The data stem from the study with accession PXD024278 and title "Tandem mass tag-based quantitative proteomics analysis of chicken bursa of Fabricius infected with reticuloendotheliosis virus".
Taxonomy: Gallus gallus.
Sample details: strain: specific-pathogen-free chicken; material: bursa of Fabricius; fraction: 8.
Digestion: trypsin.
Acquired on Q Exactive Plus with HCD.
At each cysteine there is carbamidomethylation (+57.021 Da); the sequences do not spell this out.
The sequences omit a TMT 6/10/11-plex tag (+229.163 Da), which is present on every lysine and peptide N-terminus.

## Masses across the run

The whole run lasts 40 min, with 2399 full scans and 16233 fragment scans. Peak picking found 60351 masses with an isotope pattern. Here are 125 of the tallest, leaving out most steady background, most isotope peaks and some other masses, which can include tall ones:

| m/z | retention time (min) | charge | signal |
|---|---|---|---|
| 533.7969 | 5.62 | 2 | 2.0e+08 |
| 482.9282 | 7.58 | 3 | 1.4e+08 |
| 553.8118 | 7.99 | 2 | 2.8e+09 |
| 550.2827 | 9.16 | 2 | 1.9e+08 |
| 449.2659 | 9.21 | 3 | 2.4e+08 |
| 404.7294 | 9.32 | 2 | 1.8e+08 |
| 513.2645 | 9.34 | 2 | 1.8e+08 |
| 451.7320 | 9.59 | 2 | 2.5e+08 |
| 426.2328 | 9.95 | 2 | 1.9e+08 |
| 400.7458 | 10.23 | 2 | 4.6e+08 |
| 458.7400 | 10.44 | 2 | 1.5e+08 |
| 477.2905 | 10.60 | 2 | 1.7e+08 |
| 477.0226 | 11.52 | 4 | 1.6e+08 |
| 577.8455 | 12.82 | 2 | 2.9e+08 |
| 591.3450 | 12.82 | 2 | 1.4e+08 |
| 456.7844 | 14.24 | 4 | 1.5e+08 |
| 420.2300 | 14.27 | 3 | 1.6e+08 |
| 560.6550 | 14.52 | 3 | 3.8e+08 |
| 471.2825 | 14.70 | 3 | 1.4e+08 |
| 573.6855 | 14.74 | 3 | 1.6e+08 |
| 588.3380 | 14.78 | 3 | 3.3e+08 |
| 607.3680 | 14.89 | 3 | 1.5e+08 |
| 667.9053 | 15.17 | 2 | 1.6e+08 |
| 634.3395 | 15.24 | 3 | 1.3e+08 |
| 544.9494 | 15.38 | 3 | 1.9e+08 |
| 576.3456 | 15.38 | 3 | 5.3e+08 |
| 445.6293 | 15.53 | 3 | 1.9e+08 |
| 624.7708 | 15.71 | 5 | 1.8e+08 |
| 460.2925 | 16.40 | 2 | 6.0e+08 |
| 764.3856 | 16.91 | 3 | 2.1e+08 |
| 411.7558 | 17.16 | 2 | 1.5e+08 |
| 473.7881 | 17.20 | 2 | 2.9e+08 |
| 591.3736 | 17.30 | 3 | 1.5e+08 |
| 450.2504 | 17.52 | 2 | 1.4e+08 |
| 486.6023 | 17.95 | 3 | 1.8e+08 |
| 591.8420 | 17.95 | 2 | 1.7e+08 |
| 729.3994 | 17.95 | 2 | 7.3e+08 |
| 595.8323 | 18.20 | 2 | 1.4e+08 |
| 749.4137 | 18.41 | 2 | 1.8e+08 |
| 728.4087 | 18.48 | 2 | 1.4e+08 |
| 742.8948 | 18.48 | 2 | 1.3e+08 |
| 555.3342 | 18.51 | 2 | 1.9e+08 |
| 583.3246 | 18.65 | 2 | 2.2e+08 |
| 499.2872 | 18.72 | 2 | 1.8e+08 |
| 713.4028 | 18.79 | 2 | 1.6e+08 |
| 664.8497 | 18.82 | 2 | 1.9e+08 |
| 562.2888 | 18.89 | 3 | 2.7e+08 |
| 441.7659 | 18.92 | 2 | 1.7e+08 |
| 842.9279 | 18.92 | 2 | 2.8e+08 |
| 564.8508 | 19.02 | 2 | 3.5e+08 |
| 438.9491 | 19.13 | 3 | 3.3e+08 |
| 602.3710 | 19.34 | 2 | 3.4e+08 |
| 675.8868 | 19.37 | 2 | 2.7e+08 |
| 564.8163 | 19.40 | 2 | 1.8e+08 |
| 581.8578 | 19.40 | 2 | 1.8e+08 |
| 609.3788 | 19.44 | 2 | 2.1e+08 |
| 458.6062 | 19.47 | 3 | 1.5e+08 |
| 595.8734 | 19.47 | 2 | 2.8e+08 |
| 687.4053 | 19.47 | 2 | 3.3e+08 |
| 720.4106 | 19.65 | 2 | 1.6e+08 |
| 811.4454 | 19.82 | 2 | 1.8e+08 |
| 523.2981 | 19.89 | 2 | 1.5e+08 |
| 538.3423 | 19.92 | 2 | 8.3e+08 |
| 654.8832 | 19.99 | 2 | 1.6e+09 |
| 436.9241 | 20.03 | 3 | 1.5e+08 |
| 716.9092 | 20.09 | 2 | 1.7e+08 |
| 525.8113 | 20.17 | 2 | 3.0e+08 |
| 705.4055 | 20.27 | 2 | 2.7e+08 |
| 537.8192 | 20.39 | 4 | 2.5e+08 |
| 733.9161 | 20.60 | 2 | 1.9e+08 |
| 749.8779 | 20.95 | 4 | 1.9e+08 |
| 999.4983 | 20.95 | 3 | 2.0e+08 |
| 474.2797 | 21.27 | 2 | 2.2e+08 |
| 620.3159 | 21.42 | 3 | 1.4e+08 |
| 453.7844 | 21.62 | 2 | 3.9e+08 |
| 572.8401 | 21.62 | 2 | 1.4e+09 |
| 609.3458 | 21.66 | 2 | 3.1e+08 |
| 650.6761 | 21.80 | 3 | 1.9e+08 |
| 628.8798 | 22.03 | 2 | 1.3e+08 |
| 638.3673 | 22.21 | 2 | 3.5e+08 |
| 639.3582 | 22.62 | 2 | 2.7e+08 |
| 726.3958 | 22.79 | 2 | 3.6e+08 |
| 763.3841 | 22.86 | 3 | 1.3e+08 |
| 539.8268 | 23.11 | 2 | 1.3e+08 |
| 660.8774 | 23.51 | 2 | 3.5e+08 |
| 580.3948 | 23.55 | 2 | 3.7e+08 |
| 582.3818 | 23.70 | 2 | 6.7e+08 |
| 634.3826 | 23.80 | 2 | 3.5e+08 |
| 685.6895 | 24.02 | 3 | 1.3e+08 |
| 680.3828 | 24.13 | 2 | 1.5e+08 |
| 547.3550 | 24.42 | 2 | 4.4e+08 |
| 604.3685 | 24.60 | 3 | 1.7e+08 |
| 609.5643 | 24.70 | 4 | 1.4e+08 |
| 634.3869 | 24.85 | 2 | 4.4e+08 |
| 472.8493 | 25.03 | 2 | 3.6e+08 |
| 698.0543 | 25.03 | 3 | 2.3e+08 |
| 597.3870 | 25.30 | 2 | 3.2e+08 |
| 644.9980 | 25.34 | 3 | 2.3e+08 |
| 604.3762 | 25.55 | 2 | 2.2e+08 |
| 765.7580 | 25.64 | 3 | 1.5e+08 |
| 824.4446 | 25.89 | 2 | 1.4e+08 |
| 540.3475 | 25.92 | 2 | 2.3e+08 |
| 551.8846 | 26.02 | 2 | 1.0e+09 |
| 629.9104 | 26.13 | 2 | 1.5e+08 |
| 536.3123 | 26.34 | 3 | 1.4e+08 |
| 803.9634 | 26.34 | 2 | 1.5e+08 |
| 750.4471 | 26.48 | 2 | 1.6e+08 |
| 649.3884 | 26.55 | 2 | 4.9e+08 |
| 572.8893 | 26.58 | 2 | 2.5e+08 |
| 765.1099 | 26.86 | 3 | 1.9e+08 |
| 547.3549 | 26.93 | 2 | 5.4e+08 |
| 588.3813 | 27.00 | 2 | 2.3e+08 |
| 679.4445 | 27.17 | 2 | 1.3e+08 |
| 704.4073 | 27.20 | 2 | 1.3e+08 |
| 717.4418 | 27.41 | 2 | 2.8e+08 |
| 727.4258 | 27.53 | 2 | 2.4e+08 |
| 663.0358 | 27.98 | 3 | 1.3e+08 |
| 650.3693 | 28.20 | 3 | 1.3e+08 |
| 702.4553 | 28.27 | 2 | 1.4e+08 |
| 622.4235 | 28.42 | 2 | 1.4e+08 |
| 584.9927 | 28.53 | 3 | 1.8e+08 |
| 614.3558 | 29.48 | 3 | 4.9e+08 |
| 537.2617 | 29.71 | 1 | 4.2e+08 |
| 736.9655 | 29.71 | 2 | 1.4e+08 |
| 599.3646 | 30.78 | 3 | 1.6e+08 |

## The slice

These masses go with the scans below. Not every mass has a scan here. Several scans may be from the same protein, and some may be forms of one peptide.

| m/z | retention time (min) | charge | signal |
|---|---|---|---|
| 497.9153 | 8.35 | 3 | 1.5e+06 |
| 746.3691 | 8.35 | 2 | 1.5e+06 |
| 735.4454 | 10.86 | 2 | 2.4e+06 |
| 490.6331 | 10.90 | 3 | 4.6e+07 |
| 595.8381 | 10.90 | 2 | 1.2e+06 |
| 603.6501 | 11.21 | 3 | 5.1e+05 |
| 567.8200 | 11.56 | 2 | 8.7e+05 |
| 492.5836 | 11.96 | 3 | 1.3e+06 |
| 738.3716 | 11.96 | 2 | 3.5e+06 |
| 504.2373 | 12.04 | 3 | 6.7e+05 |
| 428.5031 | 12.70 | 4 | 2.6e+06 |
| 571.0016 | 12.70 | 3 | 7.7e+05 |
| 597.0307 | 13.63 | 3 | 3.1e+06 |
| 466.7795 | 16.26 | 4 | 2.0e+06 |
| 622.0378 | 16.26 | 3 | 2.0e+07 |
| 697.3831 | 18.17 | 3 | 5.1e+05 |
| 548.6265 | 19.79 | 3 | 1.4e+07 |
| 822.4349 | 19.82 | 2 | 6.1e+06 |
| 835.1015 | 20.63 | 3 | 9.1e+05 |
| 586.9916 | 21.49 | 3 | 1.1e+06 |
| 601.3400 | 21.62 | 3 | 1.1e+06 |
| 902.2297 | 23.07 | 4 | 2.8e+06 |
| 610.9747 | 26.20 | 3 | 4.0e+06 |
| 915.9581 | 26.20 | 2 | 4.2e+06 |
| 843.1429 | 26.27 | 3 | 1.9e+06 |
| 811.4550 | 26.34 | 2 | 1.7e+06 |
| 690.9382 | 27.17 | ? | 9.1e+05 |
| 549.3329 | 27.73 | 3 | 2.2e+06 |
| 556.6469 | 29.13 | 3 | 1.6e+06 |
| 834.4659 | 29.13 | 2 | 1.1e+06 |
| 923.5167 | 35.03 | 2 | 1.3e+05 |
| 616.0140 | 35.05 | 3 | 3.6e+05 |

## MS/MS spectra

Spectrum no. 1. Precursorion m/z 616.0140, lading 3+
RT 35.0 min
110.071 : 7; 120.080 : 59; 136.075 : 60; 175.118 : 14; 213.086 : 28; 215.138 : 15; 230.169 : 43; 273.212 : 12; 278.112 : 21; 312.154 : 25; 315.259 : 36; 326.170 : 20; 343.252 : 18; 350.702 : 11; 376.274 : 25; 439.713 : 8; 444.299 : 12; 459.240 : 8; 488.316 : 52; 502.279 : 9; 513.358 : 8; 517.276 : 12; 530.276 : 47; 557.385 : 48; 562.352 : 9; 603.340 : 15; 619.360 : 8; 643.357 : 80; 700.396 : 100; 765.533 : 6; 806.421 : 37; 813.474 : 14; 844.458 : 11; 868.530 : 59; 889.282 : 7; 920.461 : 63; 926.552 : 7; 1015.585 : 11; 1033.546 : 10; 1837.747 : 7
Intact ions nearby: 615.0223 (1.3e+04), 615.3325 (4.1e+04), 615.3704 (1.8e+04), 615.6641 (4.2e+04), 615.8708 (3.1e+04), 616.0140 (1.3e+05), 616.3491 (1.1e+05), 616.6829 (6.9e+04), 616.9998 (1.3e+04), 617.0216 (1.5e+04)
Peptide call: DNAIYNLLPDIISR
Confidence: 99%
From: Condensin complex subunit 1 (NCAPD2, A0A8V0ZNH5)
Peak annotations:
175.118  y1
488.316  y4
603.340  y5
700.396  y6
350.702  y6++
813.474  y7
926.552  y8
459.240  b2
530.276  b3
643.357  b4
806.421  b5
920.461  b6
1033.546  b7
502.279  a3
213.086  int. PD
278.112  int. YN
326.170  int. LPD
136.075  imm Y
230.169  cleaved tag

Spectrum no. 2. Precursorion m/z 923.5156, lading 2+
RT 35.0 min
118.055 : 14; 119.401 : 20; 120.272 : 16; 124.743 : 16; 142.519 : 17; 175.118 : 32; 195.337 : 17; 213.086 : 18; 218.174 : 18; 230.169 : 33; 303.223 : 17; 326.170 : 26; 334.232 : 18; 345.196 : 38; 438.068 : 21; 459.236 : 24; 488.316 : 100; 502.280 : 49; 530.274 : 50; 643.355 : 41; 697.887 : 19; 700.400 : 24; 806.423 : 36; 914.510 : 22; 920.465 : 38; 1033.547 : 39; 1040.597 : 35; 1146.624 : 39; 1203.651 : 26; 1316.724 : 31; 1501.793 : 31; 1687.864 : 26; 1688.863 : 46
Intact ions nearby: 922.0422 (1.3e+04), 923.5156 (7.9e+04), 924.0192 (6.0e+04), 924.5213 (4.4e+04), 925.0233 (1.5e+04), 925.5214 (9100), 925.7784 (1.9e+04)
The same neutral mass as scan 1, at another charge and at about the same time. The peaks in common include that scan's b3, b4, b5, b6, b7, y1, y4 and y6.
Peptide call: DNAIYNLLPDIISR
Confidence: 99%
From: Condensin complex subunit 1 (NCAPD2, A0A8V0ZNH5)
Peak annotations:
175.118  y1
488.316  y4
700.400  y6
1040.597  y9
1203.651  y10
1316.724  y11
345.196  b1
459.236  b2
530.274  b3
643.355  b4
806.423  b5
920.465  b6
1033.547  b7
1146.624  b8
502.280  a3
914.510  p-H2O++
213.086  int. PD
326.170  int. LPD
230.169  cleaved tag

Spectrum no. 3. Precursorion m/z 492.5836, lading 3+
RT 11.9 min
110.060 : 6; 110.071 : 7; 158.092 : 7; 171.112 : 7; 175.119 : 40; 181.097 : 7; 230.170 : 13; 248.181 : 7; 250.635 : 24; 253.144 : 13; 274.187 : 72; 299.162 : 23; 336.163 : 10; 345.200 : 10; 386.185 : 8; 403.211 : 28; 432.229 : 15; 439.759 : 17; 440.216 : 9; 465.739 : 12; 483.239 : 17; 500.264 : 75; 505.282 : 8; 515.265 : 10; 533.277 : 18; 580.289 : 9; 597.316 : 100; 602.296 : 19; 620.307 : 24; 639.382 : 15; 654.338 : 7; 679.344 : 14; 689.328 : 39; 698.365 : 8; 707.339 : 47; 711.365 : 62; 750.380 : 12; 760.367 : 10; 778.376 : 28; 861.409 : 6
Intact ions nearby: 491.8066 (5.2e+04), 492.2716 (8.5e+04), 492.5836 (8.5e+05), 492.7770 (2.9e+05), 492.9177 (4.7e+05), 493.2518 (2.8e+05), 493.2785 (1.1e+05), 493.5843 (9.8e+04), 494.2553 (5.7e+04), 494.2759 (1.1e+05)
Peptide call: DSTSSATPPPMR
Confidence: 99%
From: Rho GTPase-activating protein 17 (ARHGAP17, A0A8V0Z535)
Peak annotations:
175.119  y1
403.211  y3
500.264  y4
250.635  y4++
597.316  y5
299.162  y5++
698.365  y6
345.200  b1
432.229  b2
533.277  b3
620.307  b4
707.339  b5
778.376  b6
158.092  y1-NH3
386.185  y3-NH3
483.239  y4-NH3
580.289  y5-NH3
515.265  b3-H2O
602.296  b4-H2O
689.328  b5-H2O
760.367  b6-H2O
861.409  b7-H2O
505.282  a3
679.344  a5
750.380  a6
230.170  cleaved tag

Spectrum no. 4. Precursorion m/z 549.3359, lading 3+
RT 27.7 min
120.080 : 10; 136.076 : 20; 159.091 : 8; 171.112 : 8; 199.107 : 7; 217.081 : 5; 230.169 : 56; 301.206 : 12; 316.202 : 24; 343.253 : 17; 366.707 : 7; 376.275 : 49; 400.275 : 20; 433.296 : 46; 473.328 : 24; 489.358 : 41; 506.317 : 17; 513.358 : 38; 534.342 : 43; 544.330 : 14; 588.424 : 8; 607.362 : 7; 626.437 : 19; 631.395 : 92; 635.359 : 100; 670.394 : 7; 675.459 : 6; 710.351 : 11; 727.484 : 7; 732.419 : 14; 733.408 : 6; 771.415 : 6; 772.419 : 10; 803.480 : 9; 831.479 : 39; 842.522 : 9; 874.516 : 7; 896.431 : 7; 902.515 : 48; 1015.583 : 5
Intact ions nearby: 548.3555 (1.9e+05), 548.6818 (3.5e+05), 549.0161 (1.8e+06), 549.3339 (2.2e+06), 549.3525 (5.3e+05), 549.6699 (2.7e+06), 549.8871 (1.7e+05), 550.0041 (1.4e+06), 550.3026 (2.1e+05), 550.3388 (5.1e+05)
Peptide call: LYEPVAIPTGK
Confidence: 99%
From: Predicted neutrophil cytosolic factor 2 (ncf2, A7E3N3)
Peak annotations:
376.275  y1
433.296  y2
534.342  y3
631.395  y4
316.202  y4++
343.253  b1
506.317  b2
635.359  b3
831.479  b5
902.515  b6
607.362  a3
803.480  a5
874.516  a6
171.112  int. VA
199.107  int. PT
136.076  imm Y
230.169  cleaved tag
Likely also present: AVLITDQSVLK, 3+, precursor 549.02. Ions: b2 400.275, y2 489.358, b3 513.358, y3 588.424, y4 675.459, b6 842.522

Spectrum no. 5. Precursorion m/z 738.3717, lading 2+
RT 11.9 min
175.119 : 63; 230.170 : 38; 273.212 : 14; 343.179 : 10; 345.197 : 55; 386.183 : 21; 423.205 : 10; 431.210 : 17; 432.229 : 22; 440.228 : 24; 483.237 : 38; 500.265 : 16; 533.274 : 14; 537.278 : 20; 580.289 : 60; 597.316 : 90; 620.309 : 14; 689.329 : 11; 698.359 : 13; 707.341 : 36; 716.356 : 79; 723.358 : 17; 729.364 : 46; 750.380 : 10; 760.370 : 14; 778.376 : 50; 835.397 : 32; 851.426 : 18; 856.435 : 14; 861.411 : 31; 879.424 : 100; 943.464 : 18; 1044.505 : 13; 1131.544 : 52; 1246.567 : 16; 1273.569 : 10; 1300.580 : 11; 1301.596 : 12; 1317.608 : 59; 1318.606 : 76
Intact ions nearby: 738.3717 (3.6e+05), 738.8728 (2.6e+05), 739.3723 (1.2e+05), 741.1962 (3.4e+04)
Same neutral mass as scan 3, in a different charge state and at about the same time. Shared peaks include scan 3's b3, b4, b5, b6, y1, y4, y5 and y6.
Peptide call: DSTSSATPPPMR
Confidence: 99%
From: Rho GTPase-activating protein 17 (ARHGAP17, A0A8V0Z535)
Peak annotations:
175.119  y1
500.265  y4
597.316  y5
698.359  y6
856.435  y8
943.464  y9
1044.505  y10
1131.544  y11
345.197  b1
432.229  b2
533.274  b3
620.309  b4
707.341  b5
778.376  b6
879.424  b7
386.183  y3-NH3
483.237  y4-NH3
580.289  y5-NH3
689.329  b5-H2O
760.370  b6-H2O
861.411  b7-H2O
750.380  a6
851.426  a7
729.364  p-H2O++
423.205  int. PPPM
230.170  cleaved tag

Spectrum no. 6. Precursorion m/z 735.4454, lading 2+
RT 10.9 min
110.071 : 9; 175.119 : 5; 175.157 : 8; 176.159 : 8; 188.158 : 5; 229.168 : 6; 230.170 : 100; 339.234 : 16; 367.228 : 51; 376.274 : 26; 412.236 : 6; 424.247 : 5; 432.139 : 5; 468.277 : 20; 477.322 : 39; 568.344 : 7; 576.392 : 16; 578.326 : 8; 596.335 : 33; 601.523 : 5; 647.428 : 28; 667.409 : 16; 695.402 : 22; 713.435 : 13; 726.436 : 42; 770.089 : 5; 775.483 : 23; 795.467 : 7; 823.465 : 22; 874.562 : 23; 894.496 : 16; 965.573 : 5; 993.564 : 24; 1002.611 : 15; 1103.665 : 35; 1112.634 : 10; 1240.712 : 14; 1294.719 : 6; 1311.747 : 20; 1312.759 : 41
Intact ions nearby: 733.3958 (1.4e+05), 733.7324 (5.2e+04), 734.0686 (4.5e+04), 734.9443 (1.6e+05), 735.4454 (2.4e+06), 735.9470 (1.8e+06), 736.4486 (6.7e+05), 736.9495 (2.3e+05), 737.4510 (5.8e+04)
Peptide call: HTQVQAVTK
Confidence: 99%
From: Glutathione reductase (GSR, A0A8V0Y3H0)
Peak annotations:
376.274  y1
477.322  y2
576.392  y3
647.428  y4
775.483  y5
874.562  y6
1002.611  y7
1103.665  y8
367.228  b1
468.277  b2
596.335  b3
695.402  b4
823.465  b5
412.236  b5++
894.496  b6
993.564  b7
578.326  b3-H2O
339.234  a1
568.344  a3
667.409  a4
795.467  a5
965.573  a7
726.436  p-H2O++
110.071  imm H
230.170  cleaved tag

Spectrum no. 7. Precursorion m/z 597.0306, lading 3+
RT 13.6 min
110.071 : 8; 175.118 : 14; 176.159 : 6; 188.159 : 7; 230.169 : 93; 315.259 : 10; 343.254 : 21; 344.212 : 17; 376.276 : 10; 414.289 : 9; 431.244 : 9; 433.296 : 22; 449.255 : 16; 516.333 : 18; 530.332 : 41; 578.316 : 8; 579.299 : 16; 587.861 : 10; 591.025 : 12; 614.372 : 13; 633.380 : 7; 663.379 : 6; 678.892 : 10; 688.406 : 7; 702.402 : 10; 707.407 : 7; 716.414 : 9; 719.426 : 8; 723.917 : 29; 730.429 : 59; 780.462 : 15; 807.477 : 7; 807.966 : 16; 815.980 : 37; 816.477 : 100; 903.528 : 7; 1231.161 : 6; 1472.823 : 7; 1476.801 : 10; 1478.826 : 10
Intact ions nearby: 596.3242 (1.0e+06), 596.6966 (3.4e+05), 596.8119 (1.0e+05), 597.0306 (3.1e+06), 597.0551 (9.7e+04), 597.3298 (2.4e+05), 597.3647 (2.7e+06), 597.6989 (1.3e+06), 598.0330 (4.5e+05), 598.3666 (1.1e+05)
Peptide call: LASNSKPAEGK
Confidence: 99%
From: Condensin complex subunit 1 (NCAPD2, A0A8V0ZNH5)
Peak annotations:
376.276  y1
433.296  y2
633.380  y4
730.429  y5
587.861  y7++
688.406  y9++
723.917  y10++
343.254  b1
414.289  b2
702.402  b5
530.332  b6++
614.372  b8++
678.892  b9++
707.407  b10++
315.259  a1
591.025  p-H2O+++
230.169  cleaved tag

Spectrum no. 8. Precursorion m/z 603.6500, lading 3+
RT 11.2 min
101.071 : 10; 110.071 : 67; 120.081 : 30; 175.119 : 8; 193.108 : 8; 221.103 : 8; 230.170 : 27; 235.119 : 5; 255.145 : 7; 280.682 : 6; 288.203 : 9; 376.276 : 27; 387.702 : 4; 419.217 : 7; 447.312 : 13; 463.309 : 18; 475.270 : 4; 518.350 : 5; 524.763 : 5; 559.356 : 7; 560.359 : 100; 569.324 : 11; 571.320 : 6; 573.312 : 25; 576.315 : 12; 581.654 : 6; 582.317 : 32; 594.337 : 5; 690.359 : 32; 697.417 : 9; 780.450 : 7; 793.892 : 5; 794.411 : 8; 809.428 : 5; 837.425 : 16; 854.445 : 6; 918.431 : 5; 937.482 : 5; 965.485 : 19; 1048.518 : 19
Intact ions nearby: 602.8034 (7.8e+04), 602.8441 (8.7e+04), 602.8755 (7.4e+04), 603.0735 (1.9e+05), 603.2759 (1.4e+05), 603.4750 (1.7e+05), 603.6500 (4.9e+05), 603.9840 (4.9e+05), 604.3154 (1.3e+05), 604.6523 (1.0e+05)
Peptide call: TSGTNFQM(ox)HPSK
Confidence: 99%
From: Rho GTPase-activating protein 17 (ARHGAP17, A0A8V0Z535)
Peak annotations:
376.276  y1
463.309  y2
560.359  y3
280.682  y3++
697.417  y4
475.270  b3
576.315  b4
690.359  b5
837.425  b6
965.485  b7
780.450  y5-CH4SO
1048.518  b8-CH4SO
809.428  a6
582.317  p-CH4SO+++
235.119  int. HP
101.071  imm Q
110.071  imm H
120.081  imm F
230.170  cleaved tag

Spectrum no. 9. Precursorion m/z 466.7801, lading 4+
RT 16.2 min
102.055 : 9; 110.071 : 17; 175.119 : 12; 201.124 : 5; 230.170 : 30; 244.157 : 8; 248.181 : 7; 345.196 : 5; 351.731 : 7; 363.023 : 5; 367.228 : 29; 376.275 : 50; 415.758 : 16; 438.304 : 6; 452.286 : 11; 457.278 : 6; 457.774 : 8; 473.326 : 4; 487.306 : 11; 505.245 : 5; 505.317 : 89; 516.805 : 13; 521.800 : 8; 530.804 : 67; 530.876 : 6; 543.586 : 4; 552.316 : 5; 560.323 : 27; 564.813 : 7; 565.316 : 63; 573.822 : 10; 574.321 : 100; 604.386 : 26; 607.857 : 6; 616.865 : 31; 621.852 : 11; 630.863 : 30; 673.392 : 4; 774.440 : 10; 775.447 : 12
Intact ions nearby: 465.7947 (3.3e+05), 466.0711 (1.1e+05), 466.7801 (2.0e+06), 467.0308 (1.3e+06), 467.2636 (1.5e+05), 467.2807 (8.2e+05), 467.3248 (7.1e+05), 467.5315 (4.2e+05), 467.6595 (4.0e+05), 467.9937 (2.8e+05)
Peptide call: DKQTESLVEK
Confidence: 99%
From: Condensin complex subunit 1 (NCAPD2, A0A8V0ZNH5)
Peak annotations:
376.275  y1
505.317  y2
604.386  y3
345.196  b1
351.731  b2++
415.758  b3++
530.804  b5++
574.321  b6++
630.863  b7++
487.306  y2-H2O
244.157  y2-H2O++
457.278  b4-H2O++
457.774  b4-NH3++
521.800  b5-H2O++
565.316  b6-H2O++
621.852  b7-H2O++
201.124  int. SL
102.055  imm E
230.170  cleaved tag

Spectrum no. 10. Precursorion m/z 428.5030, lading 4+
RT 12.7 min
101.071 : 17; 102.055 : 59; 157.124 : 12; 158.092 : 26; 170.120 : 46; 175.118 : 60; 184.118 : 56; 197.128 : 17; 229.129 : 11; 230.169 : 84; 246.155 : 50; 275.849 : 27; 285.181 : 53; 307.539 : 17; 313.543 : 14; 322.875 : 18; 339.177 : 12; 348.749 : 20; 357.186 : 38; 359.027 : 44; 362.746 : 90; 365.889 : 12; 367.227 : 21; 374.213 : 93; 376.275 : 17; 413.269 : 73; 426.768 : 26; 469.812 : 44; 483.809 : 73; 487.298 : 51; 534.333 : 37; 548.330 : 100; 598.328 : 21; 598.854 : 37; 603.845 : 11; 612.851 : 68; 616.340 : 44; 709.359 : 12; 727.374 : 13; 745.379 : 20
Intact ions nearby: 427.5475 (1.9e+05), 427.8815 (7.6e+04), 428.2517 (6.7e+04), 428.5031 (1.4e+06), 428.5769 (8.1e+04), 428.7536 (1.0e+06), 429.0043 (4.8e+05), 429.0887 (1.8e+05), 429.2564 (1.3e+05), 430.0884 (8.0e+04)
Peptide call: HKELEELQAR
Confidence: 99%
From: Nesprin-3 (SYNE3, A0A8V0Z625)
Peak annotations:
175.118  y1
246.155  y2
374.213  y3
487.298  y4
616.340  y5
745.379  y6
367.227  b1
184.118  b1++
362.746  b2++
285.181  b3+++
483.809  b4++
322.875  b4+++
548.330  b5++
365.889  b5+++
612.851  b6++
158.092  y1-NH3
229.129  y2-NH3
357.186  y3-NH3
598.328  y5-H2O
727.374  y6-H2O
603.845  b6-H2O++
101.071  imm Q
102.055  imm E
230.169  cleaved tag

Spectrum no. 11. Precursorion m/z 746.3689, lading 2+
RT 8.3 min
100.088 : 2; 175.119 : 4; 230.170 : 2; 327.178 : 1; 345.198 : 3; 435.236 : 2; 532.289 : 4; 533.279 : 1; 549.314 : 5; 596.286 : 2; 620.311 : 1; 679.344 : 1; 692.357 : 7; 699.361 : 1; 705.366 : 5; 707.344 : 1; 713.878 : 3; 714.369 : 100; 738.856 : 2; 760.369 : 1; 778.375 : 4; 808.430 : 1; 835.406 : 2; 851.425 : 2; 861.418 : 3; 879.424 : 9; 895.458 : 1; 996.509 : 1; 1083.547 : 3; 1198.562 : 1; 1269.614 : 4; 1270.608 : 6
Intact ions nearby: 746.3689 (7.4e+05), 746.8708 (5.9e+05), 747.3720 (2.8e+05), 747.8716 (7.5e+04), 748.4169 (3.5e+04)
Compared with scan 3, the neutral mass is about 15.99 Da heavier. The peaks in common include scan 3's b1, b3, b4, b5, b6 and y1. Moved by the same mass: scan 3's y6 to 714.369.
Peptide call: DSTSSATPPPM(ox)R
Confidence: 99%
From: Rho GTPase-activating protein 17 (ARHGAP17, A0A8V0Z535)
Peak annotations:
175.119  y1
714.369  y6
345.198  b1
533.279  b3
620.311  b4
707.344  b5
778.375  b6
879.424  b7
549.314  y5-CH4SO
596.286  y5-NH3
808.430  y8-CH4SO
996.509  y10-CH4SO
1083.547  y11-CH4SO
760.369  b6-H2O
861.418  b7-H2O
679.344  a5
230.170  cleaved tag

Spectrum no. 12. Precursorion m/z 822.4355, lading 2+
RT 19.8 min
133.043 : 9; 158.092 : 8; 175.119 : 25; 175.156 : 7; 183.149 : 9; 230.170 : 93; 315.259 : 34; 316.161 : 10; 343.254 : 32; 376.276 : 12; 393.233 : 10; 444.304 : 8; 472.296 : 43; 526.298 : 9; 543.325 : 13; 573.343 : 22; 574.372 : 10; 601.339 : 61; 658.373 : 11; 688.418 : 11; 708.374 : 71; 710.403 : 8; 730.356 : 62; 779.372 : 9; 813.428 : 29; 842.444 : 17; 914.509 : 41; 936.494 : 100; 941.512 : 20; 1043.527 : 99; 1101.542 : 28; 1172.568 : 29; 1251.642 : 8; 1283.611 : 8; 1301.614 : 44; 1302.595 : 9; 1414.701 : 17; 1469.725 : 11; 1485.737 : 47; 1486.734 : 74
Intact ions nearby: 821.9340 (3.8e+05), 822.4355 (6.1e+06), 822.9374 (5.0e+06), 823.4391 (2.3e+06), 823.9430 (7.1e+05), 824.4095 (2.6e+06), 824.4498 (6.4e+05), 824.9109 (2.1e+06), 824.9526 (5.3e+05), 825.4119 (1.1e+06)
Peptide call: IEEPGSVCPISAR
Confidence: 99%
From: E3 ubiquitin-protein ligase UHRF (UHRF1, A0A8V1AJ28)
Peak annotations:
175.119  y1
543.325  y5
1043.527  y10
1172.568  y11
1301.614  y12
343.254  b1
472.296  b2
601.339  b3
842.444  b6
941.512  b7
1101.542  b8
158.092  y1-NH3
316.161  y3-NH3
526.298  y5-NH3
1283.611  y12-H2O
315.259  a1
444.304  a2
573.343  a3
813.428  p-H2O++
133.043  imm C(cam)
230.170  cleaved tag

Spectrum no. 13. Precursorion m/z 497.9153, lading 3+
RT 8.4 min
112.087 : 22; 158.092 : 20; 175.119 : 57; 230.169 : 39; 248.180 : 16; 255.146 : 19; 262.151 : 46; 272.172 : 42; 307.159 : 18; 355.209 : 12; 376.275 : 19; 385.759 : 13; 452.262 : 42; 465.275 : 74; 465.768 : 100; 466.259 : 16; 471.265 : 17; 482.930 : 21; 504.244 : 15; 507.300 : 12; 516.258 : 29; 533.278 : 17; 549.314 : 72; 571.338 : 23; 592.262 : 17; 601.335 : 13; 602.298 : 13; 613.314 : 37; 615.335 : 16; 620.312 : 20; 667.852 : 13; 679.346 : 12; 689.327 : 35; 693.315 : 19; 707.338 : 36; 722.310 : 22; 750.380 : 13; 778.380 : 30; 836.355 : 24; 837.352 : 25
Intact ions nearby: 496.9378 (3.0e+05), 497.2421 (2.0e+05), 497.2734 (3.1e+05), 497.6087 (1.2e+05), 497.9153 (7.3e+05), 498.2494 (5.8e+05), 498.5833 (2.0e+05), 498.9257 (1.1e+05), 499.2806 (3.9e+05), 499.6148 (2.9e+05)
Same neutral mass as scan 11, at another charge and at about the same time. The peaks in common include that scan's b3, b4, b5, b6 and y1.
Peptide call: DSTSSATPPPM(ox)R
Confidence: 98%
From: Rho GTPase-activating protein 17 (ARHGAP17, A0A8V0Z535)
Peak annotations:
175.119  y1
516.258  y4
613.314  y5
307.159  y5++
533.278  b3
620.312  b4
707.338  b5
778.380  b6
158.092  y1-NH3
355.209  y3-CH4SO
452.262  y4-CH4SO
549.314  y5-CH4SO
602.298  b4-H2O
689.327  b5-H2O
679.346  a5
750.380  a6
112.087  imm R-NH3
230.169  cleaved tag

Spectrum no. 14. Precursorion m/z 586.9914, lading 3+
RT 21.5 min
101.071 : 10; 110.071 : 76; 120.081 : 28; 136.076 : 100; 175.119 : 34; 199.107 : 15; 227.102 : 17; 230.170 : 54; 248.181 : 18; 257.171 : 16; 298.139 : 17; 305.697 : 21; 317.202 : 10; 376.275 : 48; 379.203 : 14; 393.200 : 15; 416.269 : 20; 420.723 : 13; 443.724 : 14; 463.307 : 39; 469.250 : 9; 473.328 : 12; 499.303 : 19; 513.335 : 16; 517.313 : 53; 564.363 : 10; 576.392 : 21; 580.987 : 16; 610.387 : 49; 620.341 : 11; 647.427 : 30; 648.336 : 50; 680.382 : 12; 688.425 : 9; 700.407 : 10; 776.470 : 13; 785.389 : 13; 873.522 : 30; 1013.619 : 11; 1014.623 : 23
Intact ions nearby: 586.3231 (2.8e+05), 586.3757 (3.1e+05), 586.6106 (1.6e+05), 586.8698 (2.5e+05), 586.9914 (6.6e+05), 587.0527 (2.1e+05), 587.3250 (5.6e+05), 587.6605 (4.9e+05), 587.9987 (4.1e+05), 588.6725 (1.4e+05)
Peptide call: TWMHTPEALSK
Confidence: 99%
From: PTB domain-containing engulfment adapter protein 1 (GULP1, A0A8V0YIS2)
Peak annotations:
376.275  y1
463.307  y2
576.392  y3
647.427  y4
776.470  y5
873.522  y6
648.336  b3
785.389  b4
393.200  b4++
443.724  b5++
620.341  a3
580.987  p-H2O+++
298.139  int. PEA
110.071  imm H
230.170  cleaved tag

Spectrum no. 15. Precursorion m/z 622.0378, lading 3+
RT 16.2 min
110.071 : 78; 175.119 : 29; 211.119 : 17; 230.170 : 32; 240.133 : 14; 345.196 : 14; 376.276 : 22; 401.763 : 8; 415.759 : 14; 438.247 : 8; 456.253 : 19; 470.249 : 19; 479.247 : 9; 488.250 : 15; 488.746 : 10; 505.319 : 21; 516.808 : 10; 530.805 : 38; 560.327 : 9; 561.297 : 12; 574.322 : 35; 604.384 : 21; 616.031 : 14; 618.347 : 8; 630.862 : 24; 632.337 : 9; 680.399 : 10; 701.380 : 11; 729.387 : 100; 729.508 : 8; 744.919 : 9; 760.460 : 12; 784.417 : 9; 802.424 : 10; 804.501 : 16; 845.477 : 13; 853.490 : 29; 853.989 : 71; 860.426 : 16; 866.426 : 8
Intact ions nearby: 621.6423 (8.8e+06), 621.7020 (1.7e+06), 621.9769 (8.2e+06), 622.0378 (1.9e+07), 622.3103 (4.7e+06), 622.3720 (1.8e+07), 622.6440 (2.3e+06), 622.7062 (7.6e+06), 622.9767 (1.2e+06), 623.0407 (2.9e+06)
Same neutral mass as scan 9, at another charge and at about the same time. Shared peaks include that scan's b1, b3++, b5++, b6++, b7++, y1, y2 and y3.
Peptide call: DKQTESLVEK
Confidence: 99%
From: Condensin complex subunit 1 (NCAPD2, A0A8V0ZNH5)
Peak annotations:
376.276  y1
505.319  y2
604.384  y3
804.501  y5
760.460  y9++
345.196  b1
415.759  b3++
530.805  b5++
574.322  b6++
630.862  b7++
680.399  b8++
744.919  b9++
616.031  p-H2O+++
230.170  cleaved tag
Likely also present: M(ox)QIM(ox)THMPAAISDR, 3+, precursor 621.64. Ions: y1 175.119, y5 561.297, b3 618.347, y6 632.337, y7 729.387, y8 860.426, b5 866.426

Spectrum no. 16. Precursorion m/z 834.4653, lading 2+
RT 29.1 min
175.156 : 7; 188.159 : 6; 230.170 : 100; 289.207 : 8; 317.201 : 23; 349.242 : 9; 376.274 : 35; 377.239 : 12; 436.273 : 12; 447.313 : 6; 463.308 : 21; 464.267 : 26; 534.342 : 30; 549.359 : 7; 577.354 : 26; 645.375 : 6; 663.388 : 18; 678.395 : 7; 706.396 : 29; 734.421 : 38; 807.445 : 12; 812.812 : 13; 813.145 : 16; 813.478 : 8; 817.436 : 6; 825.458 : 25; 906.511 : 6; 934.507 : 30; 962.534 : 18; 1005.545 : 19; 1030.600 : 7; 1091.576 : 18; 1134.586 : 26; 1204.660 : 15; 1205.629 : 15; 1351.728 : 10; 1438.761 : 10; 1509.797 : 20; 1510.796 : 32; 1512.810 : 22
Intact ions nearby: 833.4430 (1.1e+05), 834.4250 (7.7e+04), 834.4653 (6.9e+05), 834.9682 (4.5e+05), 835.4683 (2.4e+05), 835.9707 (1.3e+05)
Peptide call: SFLEEVAEASK
Confidence: 99%
From: Nesprin-3 (SYNE3, A0A8V0Z625)
Peak annotations:
376.274  y1
463.308  y2
534.342  y3
663.388  y4
734.421  y5
962.534  y7
1091.576  y8
1204.660  y9
1351.728  y10
317.201  b1
464.267  b2
577.354  b3
706.396  b4
934.507  b6
1005.545  b7
1134.586  b8
1205.629  b9
645.375  y4-H2O
817.436  b5-H2O
289.207  a1
436.273  a2
549.359  a3
906.511  a6
825.458  p-H2O++
230.170  cleaved tag

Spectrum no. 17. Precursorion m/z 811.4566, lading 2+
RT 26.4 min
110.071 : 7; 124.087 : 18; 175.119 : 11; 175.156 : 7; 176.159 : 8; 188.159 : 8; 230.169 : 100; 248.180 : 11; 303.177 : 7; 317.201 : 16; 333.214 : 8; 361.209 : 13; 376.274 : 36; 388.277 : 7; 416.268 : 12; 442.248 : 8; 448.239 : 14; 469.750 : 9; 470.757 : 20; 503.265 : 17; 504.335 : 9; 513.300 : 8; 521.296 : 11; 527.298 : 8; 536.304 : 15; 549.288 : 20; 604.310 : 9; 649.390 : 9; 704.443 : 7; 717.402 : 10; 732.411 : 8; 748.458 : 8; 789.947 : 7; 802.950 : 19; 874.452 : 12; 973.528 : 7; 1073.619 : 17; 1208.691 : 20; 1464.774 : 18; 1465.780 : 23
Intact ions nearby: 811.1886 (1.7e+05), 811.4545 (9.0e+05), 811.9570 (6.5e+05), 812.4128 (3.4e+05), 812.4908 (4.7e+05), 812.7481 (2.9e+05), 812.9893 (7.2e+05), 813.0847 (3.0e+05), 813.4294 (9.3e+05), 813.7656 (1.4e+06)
Peptide call: MSTPVEVLCK
Confidence: 99%
From: Casein kinase I isoform alpha (CSNK1A1, P67962)
Peak annotations:
376.274  y1
536.304  y2
649.390  y3
748.458  y4
1073.619  y7
361.209  b1
448.239  b2
549.288  b3
874.452  b6
973.528  b7
333.214  a1
521.296  a3
230.169  cleaved tag

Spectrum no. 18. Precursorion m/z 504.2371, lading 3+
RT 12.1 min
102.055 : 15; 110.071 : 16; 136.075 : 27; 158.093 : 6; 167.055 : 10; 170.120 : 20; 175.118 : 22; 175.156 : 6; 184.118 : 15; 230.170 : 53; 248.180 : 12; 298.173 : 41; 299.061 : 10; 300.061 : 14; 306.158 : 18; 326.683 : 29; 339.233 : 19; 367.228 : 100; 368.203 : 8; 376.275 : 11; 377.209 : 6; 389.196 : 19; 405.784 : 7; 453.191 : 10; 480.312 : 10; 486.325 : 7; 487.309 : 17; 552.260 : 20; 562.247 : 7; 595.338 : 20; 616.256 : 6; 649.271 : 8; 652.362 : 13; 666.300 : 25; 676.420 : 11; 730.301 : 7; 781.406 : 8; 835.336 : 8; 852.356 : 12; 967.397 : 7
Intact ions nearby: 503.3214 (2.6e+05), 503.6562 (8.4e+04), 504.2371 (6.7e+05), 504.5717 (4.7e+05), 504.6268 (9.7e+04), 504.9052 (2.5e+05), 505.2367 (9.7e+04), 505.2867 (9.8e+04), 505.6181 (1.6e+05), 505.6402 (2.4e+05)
Peptide call: HLDGENYM(ox)MR
Confidence: 85%
Close rivals: HLDGENYMM(ox)R (prob. 15%)
From: Condensin complex subunit 1 (NCAPD2, A0A8V0ZNH5)
Peak annotations, assuming the first:
175.118  y1
306.158  y2
453.191  y3
616.256  y4
730.301  y5
367.228  b1
184.118  b1++
480.312  b2
595.338  b3
298.173  b3++
652.362  b4
326.683  b4++
781.406  b5
158.093  y1-NH3
389.196  y3-CH4SO
552.260  y4-CH4SO
666.300  y5-CH4SO
967.397  y8-CH4SO
339.233  a1
102.055  imm E
110.071  imm H
136.075  imm Y
230.170  cleaved tag

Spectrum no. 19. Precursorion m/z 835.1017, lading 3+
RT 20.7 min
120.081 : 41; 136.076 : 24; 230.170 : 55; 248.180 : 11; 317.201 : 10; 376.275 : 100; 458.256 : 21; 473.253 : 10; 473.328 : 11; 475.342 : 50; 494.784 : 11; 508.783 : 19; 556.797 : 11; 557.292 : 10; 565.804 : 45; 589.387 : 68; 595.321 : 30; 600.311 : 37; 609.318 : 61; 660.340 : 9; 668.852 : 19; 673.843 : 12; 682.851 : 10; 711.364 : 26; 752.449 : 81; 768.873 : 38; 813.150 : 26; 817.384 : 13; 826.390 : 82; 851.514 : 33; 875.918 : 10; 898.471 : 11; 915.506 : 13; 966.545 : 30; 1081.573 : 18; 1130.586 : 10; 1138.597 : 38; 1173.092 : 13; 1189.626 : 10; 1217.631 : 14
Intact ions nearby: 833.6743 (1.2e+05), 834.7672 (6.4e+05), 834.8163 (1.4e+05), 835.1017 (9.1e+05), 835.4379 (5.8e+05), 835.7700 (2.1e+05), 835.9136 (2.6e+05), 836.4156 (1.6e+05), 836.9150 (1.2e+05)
Peptide call: RLEASETNSFGN(deam)DVYNVK with an M+1 precursor
Confidence: 90%
From: mRNA (guanine-N(7))-methyltransferase (RNMT, A0A8V0XB54)
Peak annotations:
376.275  y1
475.342  y2
589.387  y3
752.449  y4
851.514  y5
966.545  y6
1081.573  y7
1138.597  y8
915.506  b6
458.256  b6++
508.783  b7++
1130.586  b8
565.804  b8++
1217.631  b9
609.318  b9++
682.851  b10++
711.364  b11++
768.873  b12++
826.390  b13++
875.918  b14++
898.471  b6-NH3
556.797  b8-H2O++
557.292  b8-NH3++
600.311  b9-H2O++
673.843  b10-H2O++
817.384  b13-H2O++
120.081  imm F
136.076  imm Y
230.170  cleaved tag

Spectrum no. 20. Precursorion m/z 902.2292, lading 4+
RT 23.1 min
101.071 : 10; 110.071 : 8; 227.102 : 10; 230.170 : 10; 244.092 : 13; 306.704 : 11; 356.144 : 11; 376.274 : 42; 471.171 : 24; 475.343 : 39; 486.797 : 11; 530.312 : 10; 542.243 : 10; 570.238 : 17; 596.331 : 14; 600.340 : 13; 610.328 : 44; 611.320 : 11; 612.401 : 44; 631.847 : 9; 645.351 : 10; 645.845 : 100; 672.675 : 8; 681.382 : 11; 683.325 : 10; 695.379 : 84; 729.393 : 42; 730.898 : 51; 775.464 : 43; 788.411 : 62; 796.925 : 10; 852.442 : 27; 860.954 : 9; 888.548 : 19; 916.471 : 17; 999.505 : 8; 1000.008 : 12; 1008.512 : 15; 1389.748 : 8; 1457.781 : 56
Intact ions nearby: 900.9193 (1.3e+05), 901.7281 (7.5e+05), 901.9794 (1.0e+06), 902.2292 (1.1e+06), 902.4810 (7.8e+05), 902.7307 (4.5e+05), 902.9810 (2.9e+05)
Peptide call: KAANESCAVADQQTTIPEEDVIYHVK with an M+2 precursor
Confidence: 99%
From: E3 ubiquitin-protein ligase UHRF (UHRF1, A0A8V1AJ28)
Peak annotations:
376.274  y1
475.343  y2
612.401  y3
306.704  y3++
775.464  y4
888.548  y5
1457.781  y10
729.393  y10++
486.797  b5++
530.312  b6++
610.328  b7++
645.845  b8++
1389.748  b9
695.379  b9++
730.898  b10++
788.411  b11++
852.442  b12++
916.471  b13++
1008.512  b15-H2O++
227.102  int. PE
244.092  int. NE
356.144  int. PEE
471.171  int. PEED
570.238  int. PEEDV
683.325  int. PEEDVI
101.071  imm Q
110.071  imm H
230.170  cleaved tag

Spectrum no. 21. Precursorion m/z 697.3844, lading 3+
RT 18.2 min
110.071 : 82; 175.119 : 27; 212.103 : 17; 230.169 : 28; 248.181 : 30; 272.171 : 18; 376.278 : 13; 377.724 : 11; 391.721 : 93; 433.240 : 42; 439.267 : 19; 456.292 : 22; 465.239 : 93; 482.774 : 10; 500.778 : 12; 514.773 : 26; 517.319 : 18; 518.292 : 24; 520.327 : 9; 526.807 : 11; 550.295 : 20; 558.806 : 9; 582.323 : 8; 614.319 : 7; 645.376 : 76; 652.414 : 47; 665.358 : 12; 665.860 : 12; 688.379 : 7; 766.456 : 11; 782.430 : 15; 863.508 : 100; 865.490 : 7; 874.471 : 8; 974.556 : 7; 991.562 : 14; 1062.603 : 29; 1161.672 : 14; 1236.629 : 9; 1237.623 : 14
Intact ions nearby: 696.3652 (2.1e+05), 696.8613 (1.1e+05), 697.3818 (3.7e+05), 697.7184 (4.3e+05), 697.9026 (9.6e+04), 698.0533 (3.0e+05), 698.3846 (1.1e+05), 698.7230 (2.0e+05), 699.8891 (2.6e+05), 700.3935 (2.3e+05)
Peptide call: SSLQHM(ox)VAQPNPVPALR
Confidence: 99%
From: Diacylglycerol kinase (DGKZ, A0A8V0ZZI8)
Peak annotations:
175.119  y1
456.292  y4
652.414  y6
766.456  y7
863.508  y8
991.562  y9
1062.603  y10
1161.672  y11
517.319  b3
645.376  b4
782.430  b5
391.721  b5++
465.239  b6++
514.773  b7++
550.295  b8++
614.319  b9++
439.267  y4-NH3
212.103  int. PN
110.071  imm H
230.169  cleaved tag

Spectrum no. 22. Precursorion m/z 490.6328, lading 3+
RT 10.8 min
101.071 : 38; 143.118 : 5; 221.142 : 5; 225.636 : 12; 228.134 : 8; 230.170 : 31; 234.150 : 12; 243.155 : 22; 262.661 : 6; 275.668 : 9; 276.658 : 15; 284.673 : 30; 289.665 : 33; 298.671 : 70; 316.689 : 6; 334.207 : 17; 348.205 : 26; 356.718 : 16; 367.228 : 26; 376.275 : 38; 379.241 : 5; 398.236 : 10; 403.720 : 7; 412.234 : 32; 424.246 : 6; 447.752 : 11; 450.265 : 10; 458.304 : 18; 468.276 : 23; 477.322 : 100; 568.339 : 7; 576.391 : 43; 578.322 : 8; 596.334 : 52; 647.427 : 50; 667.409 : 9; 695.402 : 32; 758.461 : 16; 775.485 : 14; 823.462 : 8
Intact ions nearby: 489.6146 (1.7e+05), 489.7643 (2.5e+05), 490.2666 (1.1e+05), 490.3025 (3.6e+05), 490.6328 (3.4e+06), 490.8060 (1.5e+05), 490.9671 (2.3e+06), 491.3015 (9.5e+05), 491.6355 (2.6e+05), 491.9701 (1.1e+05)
Same neutral mass as scan 6, in a different charge state and at about the same time. Shared peaks include that scan's b4, b5, b5++, y1, y2, y3, y4 and y5.
Peptide call: HTQVQAVTK
Confidence: 99%
From: Glutathione reductase (GSR, A0A8V0Y3H0)
Peak annotations:
376.275  y1
477.322  y2
576.391  y3
647.427  y4
775.485  y5
367.228  b1
468.276  b2
596.334  b3
298.671  b3++
695.402  b4
348.205  b4++
823.462  b5
412.234  b5++
447.752  b6++
758.461  y5-NH3
379.241  y5-H2O++
450.265  b2-H2O
225.636  b2-H2O++
578.322  b3-H2O
289.665  b3-H2O++
403.720  b5-NH3++
568.339  a3
667.409  a4
228.134  int. QV
398.236  int. VQAV
101.071  imm Q
230.170  cleaved tag

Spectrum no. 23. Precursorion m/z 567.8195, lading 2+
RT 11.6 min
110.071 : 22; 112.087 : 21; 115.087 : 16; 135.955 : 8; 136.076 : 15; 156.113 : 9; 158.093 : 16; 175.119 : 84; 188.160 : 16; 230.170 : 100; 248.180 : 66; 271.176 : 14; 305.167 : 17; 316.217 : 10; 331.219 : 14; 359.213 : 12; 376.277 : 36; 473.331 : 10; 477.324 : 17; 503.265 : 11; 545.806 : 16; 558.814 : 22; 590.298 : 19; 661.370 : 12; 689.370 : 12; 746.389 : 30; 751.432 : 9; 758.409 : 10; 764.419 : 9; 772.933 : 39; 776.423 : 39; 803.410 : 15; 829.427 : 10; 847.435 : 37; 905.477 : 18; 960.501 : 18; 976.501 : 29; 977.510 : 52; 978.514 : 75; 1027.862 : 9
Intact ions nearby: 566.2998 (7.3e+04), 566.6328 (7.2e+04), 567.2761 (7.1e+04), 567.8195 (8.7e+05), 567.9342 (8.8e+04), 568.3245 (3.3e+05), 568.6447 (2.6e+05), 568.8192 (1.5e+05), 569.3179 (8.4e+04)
Peptide call: EGSSVGTLR
Confidence: 95%
From: Ladinin 1 (LAD1, A0A8V1ADK9)
Peak annotations:
175.119  y1
776.423  y8
359.213  b1
503.265  b3
590.298  b4
689.370  b5
746.389  b6
847.435  b7
158.093  y1-NH3
271.176  y2-NH3
758.409  y8-H2O
829.427  b7-H2O
331.219  a1
661.370  a5
558.814  p-H2O++
112.087  imm R-NH3
230.170  cleaved tag

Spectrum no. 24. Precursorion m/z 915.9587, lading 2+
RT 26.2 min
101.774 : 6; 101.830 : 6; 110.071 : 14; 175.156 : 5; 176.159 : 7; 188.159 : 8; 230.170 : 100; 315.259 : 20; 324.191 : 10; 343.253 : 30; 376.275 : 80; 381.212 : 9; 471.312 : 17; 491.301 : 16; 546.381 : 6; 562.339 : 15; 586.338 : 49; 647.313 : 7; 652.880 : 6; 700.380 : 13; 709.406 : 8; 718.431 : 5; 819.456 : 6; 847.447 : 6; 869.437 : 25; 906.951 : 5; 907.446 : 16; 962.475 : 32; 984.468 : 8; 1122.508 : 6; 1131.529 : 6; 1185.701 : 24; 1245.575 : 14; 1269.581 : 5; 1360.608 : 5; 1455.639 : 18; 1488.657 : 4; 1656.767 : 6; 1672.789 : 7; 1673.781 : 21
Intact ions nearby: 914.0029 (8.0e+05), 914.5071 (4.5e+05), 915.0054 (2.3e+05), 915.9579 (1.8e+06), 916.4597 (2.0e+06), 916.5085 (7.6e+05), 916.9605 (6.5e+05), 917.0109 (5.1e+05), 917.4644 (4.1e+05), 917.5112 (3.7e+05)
Peptide call: LQDNFDCFADK
Confidence: 99%
From: Condensin complex subunit 1 (NCAPD2, A0A8V0ZNH5)
Peak annotations:
376.275  y1
491.301  y2
562.339  y3
709.406  y4
869.437  y5
984.468  y6
1131.529  y7
1245.575  y8
1360.608  y9
1488.657  y10
343.253  b1
471.312  b2
586.338  b3
700.380  b4
847.447  b5
962.475  b6
1122.508  b7
1269.581  b8
1455.639  b10
315.259  a1
819.456  a5
906.951  p-H2O++
907.446  p-NH3++
230.170  cleaved tag

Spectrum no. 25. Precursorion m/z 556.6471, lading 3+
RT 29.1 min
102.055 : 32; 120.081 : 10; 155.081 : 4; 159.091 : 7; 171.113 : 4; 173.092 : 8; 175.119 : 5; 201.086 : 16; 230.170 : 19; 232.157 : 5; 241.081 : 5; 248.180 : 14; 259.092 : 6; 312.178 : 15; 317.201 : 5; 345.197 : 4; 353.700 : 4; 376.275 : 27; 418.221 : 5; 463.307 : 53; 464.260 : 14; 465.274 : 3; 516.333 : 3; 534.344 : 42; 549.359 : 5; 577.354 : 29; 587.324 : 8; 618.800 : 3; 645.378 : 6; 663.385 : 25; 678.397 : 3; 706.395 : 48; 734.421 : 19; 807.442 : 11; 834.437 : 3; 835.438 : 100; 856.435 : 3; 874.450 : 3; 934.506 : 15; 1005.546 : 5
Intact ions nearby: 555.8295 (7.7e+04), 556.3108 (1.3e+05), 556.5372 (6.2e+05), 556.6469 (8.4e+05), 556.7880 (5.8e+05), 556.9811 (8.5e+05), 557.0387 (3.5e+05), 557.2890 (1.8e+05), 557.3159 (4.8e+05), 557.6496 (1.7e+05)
Same neutral mass as scan 16, at another charge and at about the same time. Shared peaks include that scan's b4, b6, b7, y1, y2, y3, y4 and y5.
Peptide call: SFLEEVAEASK
Confidence: 99%
From: Nesprin-3 (SYNE3, A0A8V0Z625)
Peak annotations:
376.275  y1
463.307  y2
232.157  y2++
534.344  y3
663.385  y4
734.421  y5
317.201  b1
577.354  b3
706.395  b4
835.438  b5
934.506  b6
1005.546  b7
516.333  y3-H2O
645.378  y4-H2O
549.359  a3
678.397  a4
807.442  a5
171.113  int. VA
173.092  int. AE-CO
201.086  int. AE
241.081  int. EE-H2O
259.092  int. EE
102.055  imm E
120.081  imm F
230.170  cleaved tag

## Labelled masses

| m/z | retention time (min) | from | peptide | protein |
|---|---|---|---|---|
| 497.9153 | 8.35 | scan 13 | DSTSSATPPPM(ox)R | ARHGAP17 |
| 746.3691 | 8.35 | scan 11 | DSTSSATPPPM(ox)R | ARHGAP17 |
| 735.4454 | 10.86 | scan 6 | HTQVQAVTK | GSR |
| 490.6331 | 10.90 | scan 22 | HTQVQAVTK | GSR |
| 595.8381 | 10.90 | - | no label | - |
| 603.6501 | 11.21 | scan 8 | TSGTNFQM(ox)HPSK | ARHGAP17 |
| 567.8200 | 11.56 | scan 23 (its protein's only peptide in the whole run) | EGSSVGTLR | LAD1 (rests on one peptide) |
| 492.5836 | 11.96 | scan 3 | DSTSSATPPPMR | ARHGAP17 |
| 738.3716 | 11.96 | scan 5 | DSTSSATPPPMR | ARHGAP17 |
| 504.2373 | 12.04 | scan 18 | HLDGENYM(ox)MR (site uncertain) | NCAPD2 |
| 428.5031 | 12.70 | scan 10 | HKELEELQAR | SYNE3 |
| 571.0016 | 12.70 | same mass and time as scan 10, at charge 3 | HKELEELQAR | SYNE3 |
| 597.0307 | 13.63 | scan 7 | LASNSKPAEGK | NCAPD2 |
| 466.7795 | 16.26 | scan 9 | DKQTESLVEK | NCAPD2 |
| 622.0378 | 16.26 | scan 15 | DKQTESLVEK | NCAPD2 |
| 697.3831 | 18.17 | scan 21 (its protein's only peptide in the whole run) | SSLQHM(ox)VAQPNPVPALR | DGKZ (rests on one peptide) |
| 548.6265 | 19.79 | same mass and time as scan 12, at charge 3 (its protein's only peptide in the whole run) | IEEPGSVCPISAR | UHRF1 (rests on one peptide) |
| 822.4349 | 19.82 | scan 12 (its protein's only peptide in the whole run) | IEEPGSVCPISAR | UHRF1 (rests on one peptide) |
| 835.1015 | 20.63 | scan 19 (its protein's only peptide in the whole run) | RLEASETNSFGN(deam)DVYNVK with an M+1 precursor | RNMT (rests on one peptide) |
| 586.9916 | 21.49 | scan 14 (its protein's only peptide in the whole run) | TWMHTPEALSK | GULP1 (rests on one peptide) |
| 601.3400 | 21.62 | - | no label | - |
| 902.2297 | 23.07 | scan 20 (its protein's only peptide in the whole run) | KAANESCAVADQQTTIPEEDVIYHVK with an M+2 precursor | UHRF1 (rests on one peptide) |
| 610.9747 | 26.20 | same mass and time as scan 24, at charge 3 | LQDNFDCFADK | NCAPD2 |
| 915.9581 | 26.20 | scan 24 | LQDNFDCFADK | NCAPD2 |
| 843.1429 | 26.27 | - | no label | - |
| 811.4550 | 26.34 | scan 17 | MSTPVEVLCK | CSNK1A1 |
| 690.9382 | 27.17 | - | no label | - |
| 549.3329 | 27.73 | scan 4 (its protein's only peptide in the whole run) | LYEPVAIPTGK | ncf2 (rests on one peptide) |
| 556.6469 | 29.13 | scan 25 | SFLEEVAEASK | SYNE3 |
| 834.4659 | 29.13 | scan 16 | SFLEEVAEASK | SYNE3 |
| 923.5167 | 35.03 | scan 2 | DNAIYNLLPDIISR | NCAPD2 |
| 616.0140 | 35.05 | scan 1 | DNAIYNLLPDIISR | NCAPD2 |

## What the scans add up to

- Scans 1, 2, 7, 9, 15, 18 and 24: 5 peptides of Condensin complex subunit 1 (NCAPD2, A0A8V0ZNH5). These scans cover residues 324-333, 811-821, 1165-1178, 1205-1214 and 1248-1258 of its 1411 residues.
- Scans 3, 5, 8, 11 and 13: 2 peptides of Rho GTPase-activating protein 17 (ARHGAP17, A0A8V0Z535). These scans cover residues 162-173 and 585-596 of its 881 residues.
- Scans 10, 16 and 25: 2 peptides of Nesprin-3 (SYNE3, A0A8V0Z625). These scans cover residues 526-536 and 842-851 of its 974 residues.
- Scans 12 and 20: 2 peptides of E3 ubiquitin-protein ligase UHRF (UHRF1, A0A8V1AJ28). These scans cover residues 210-235 and 330-342 of its 825 residues.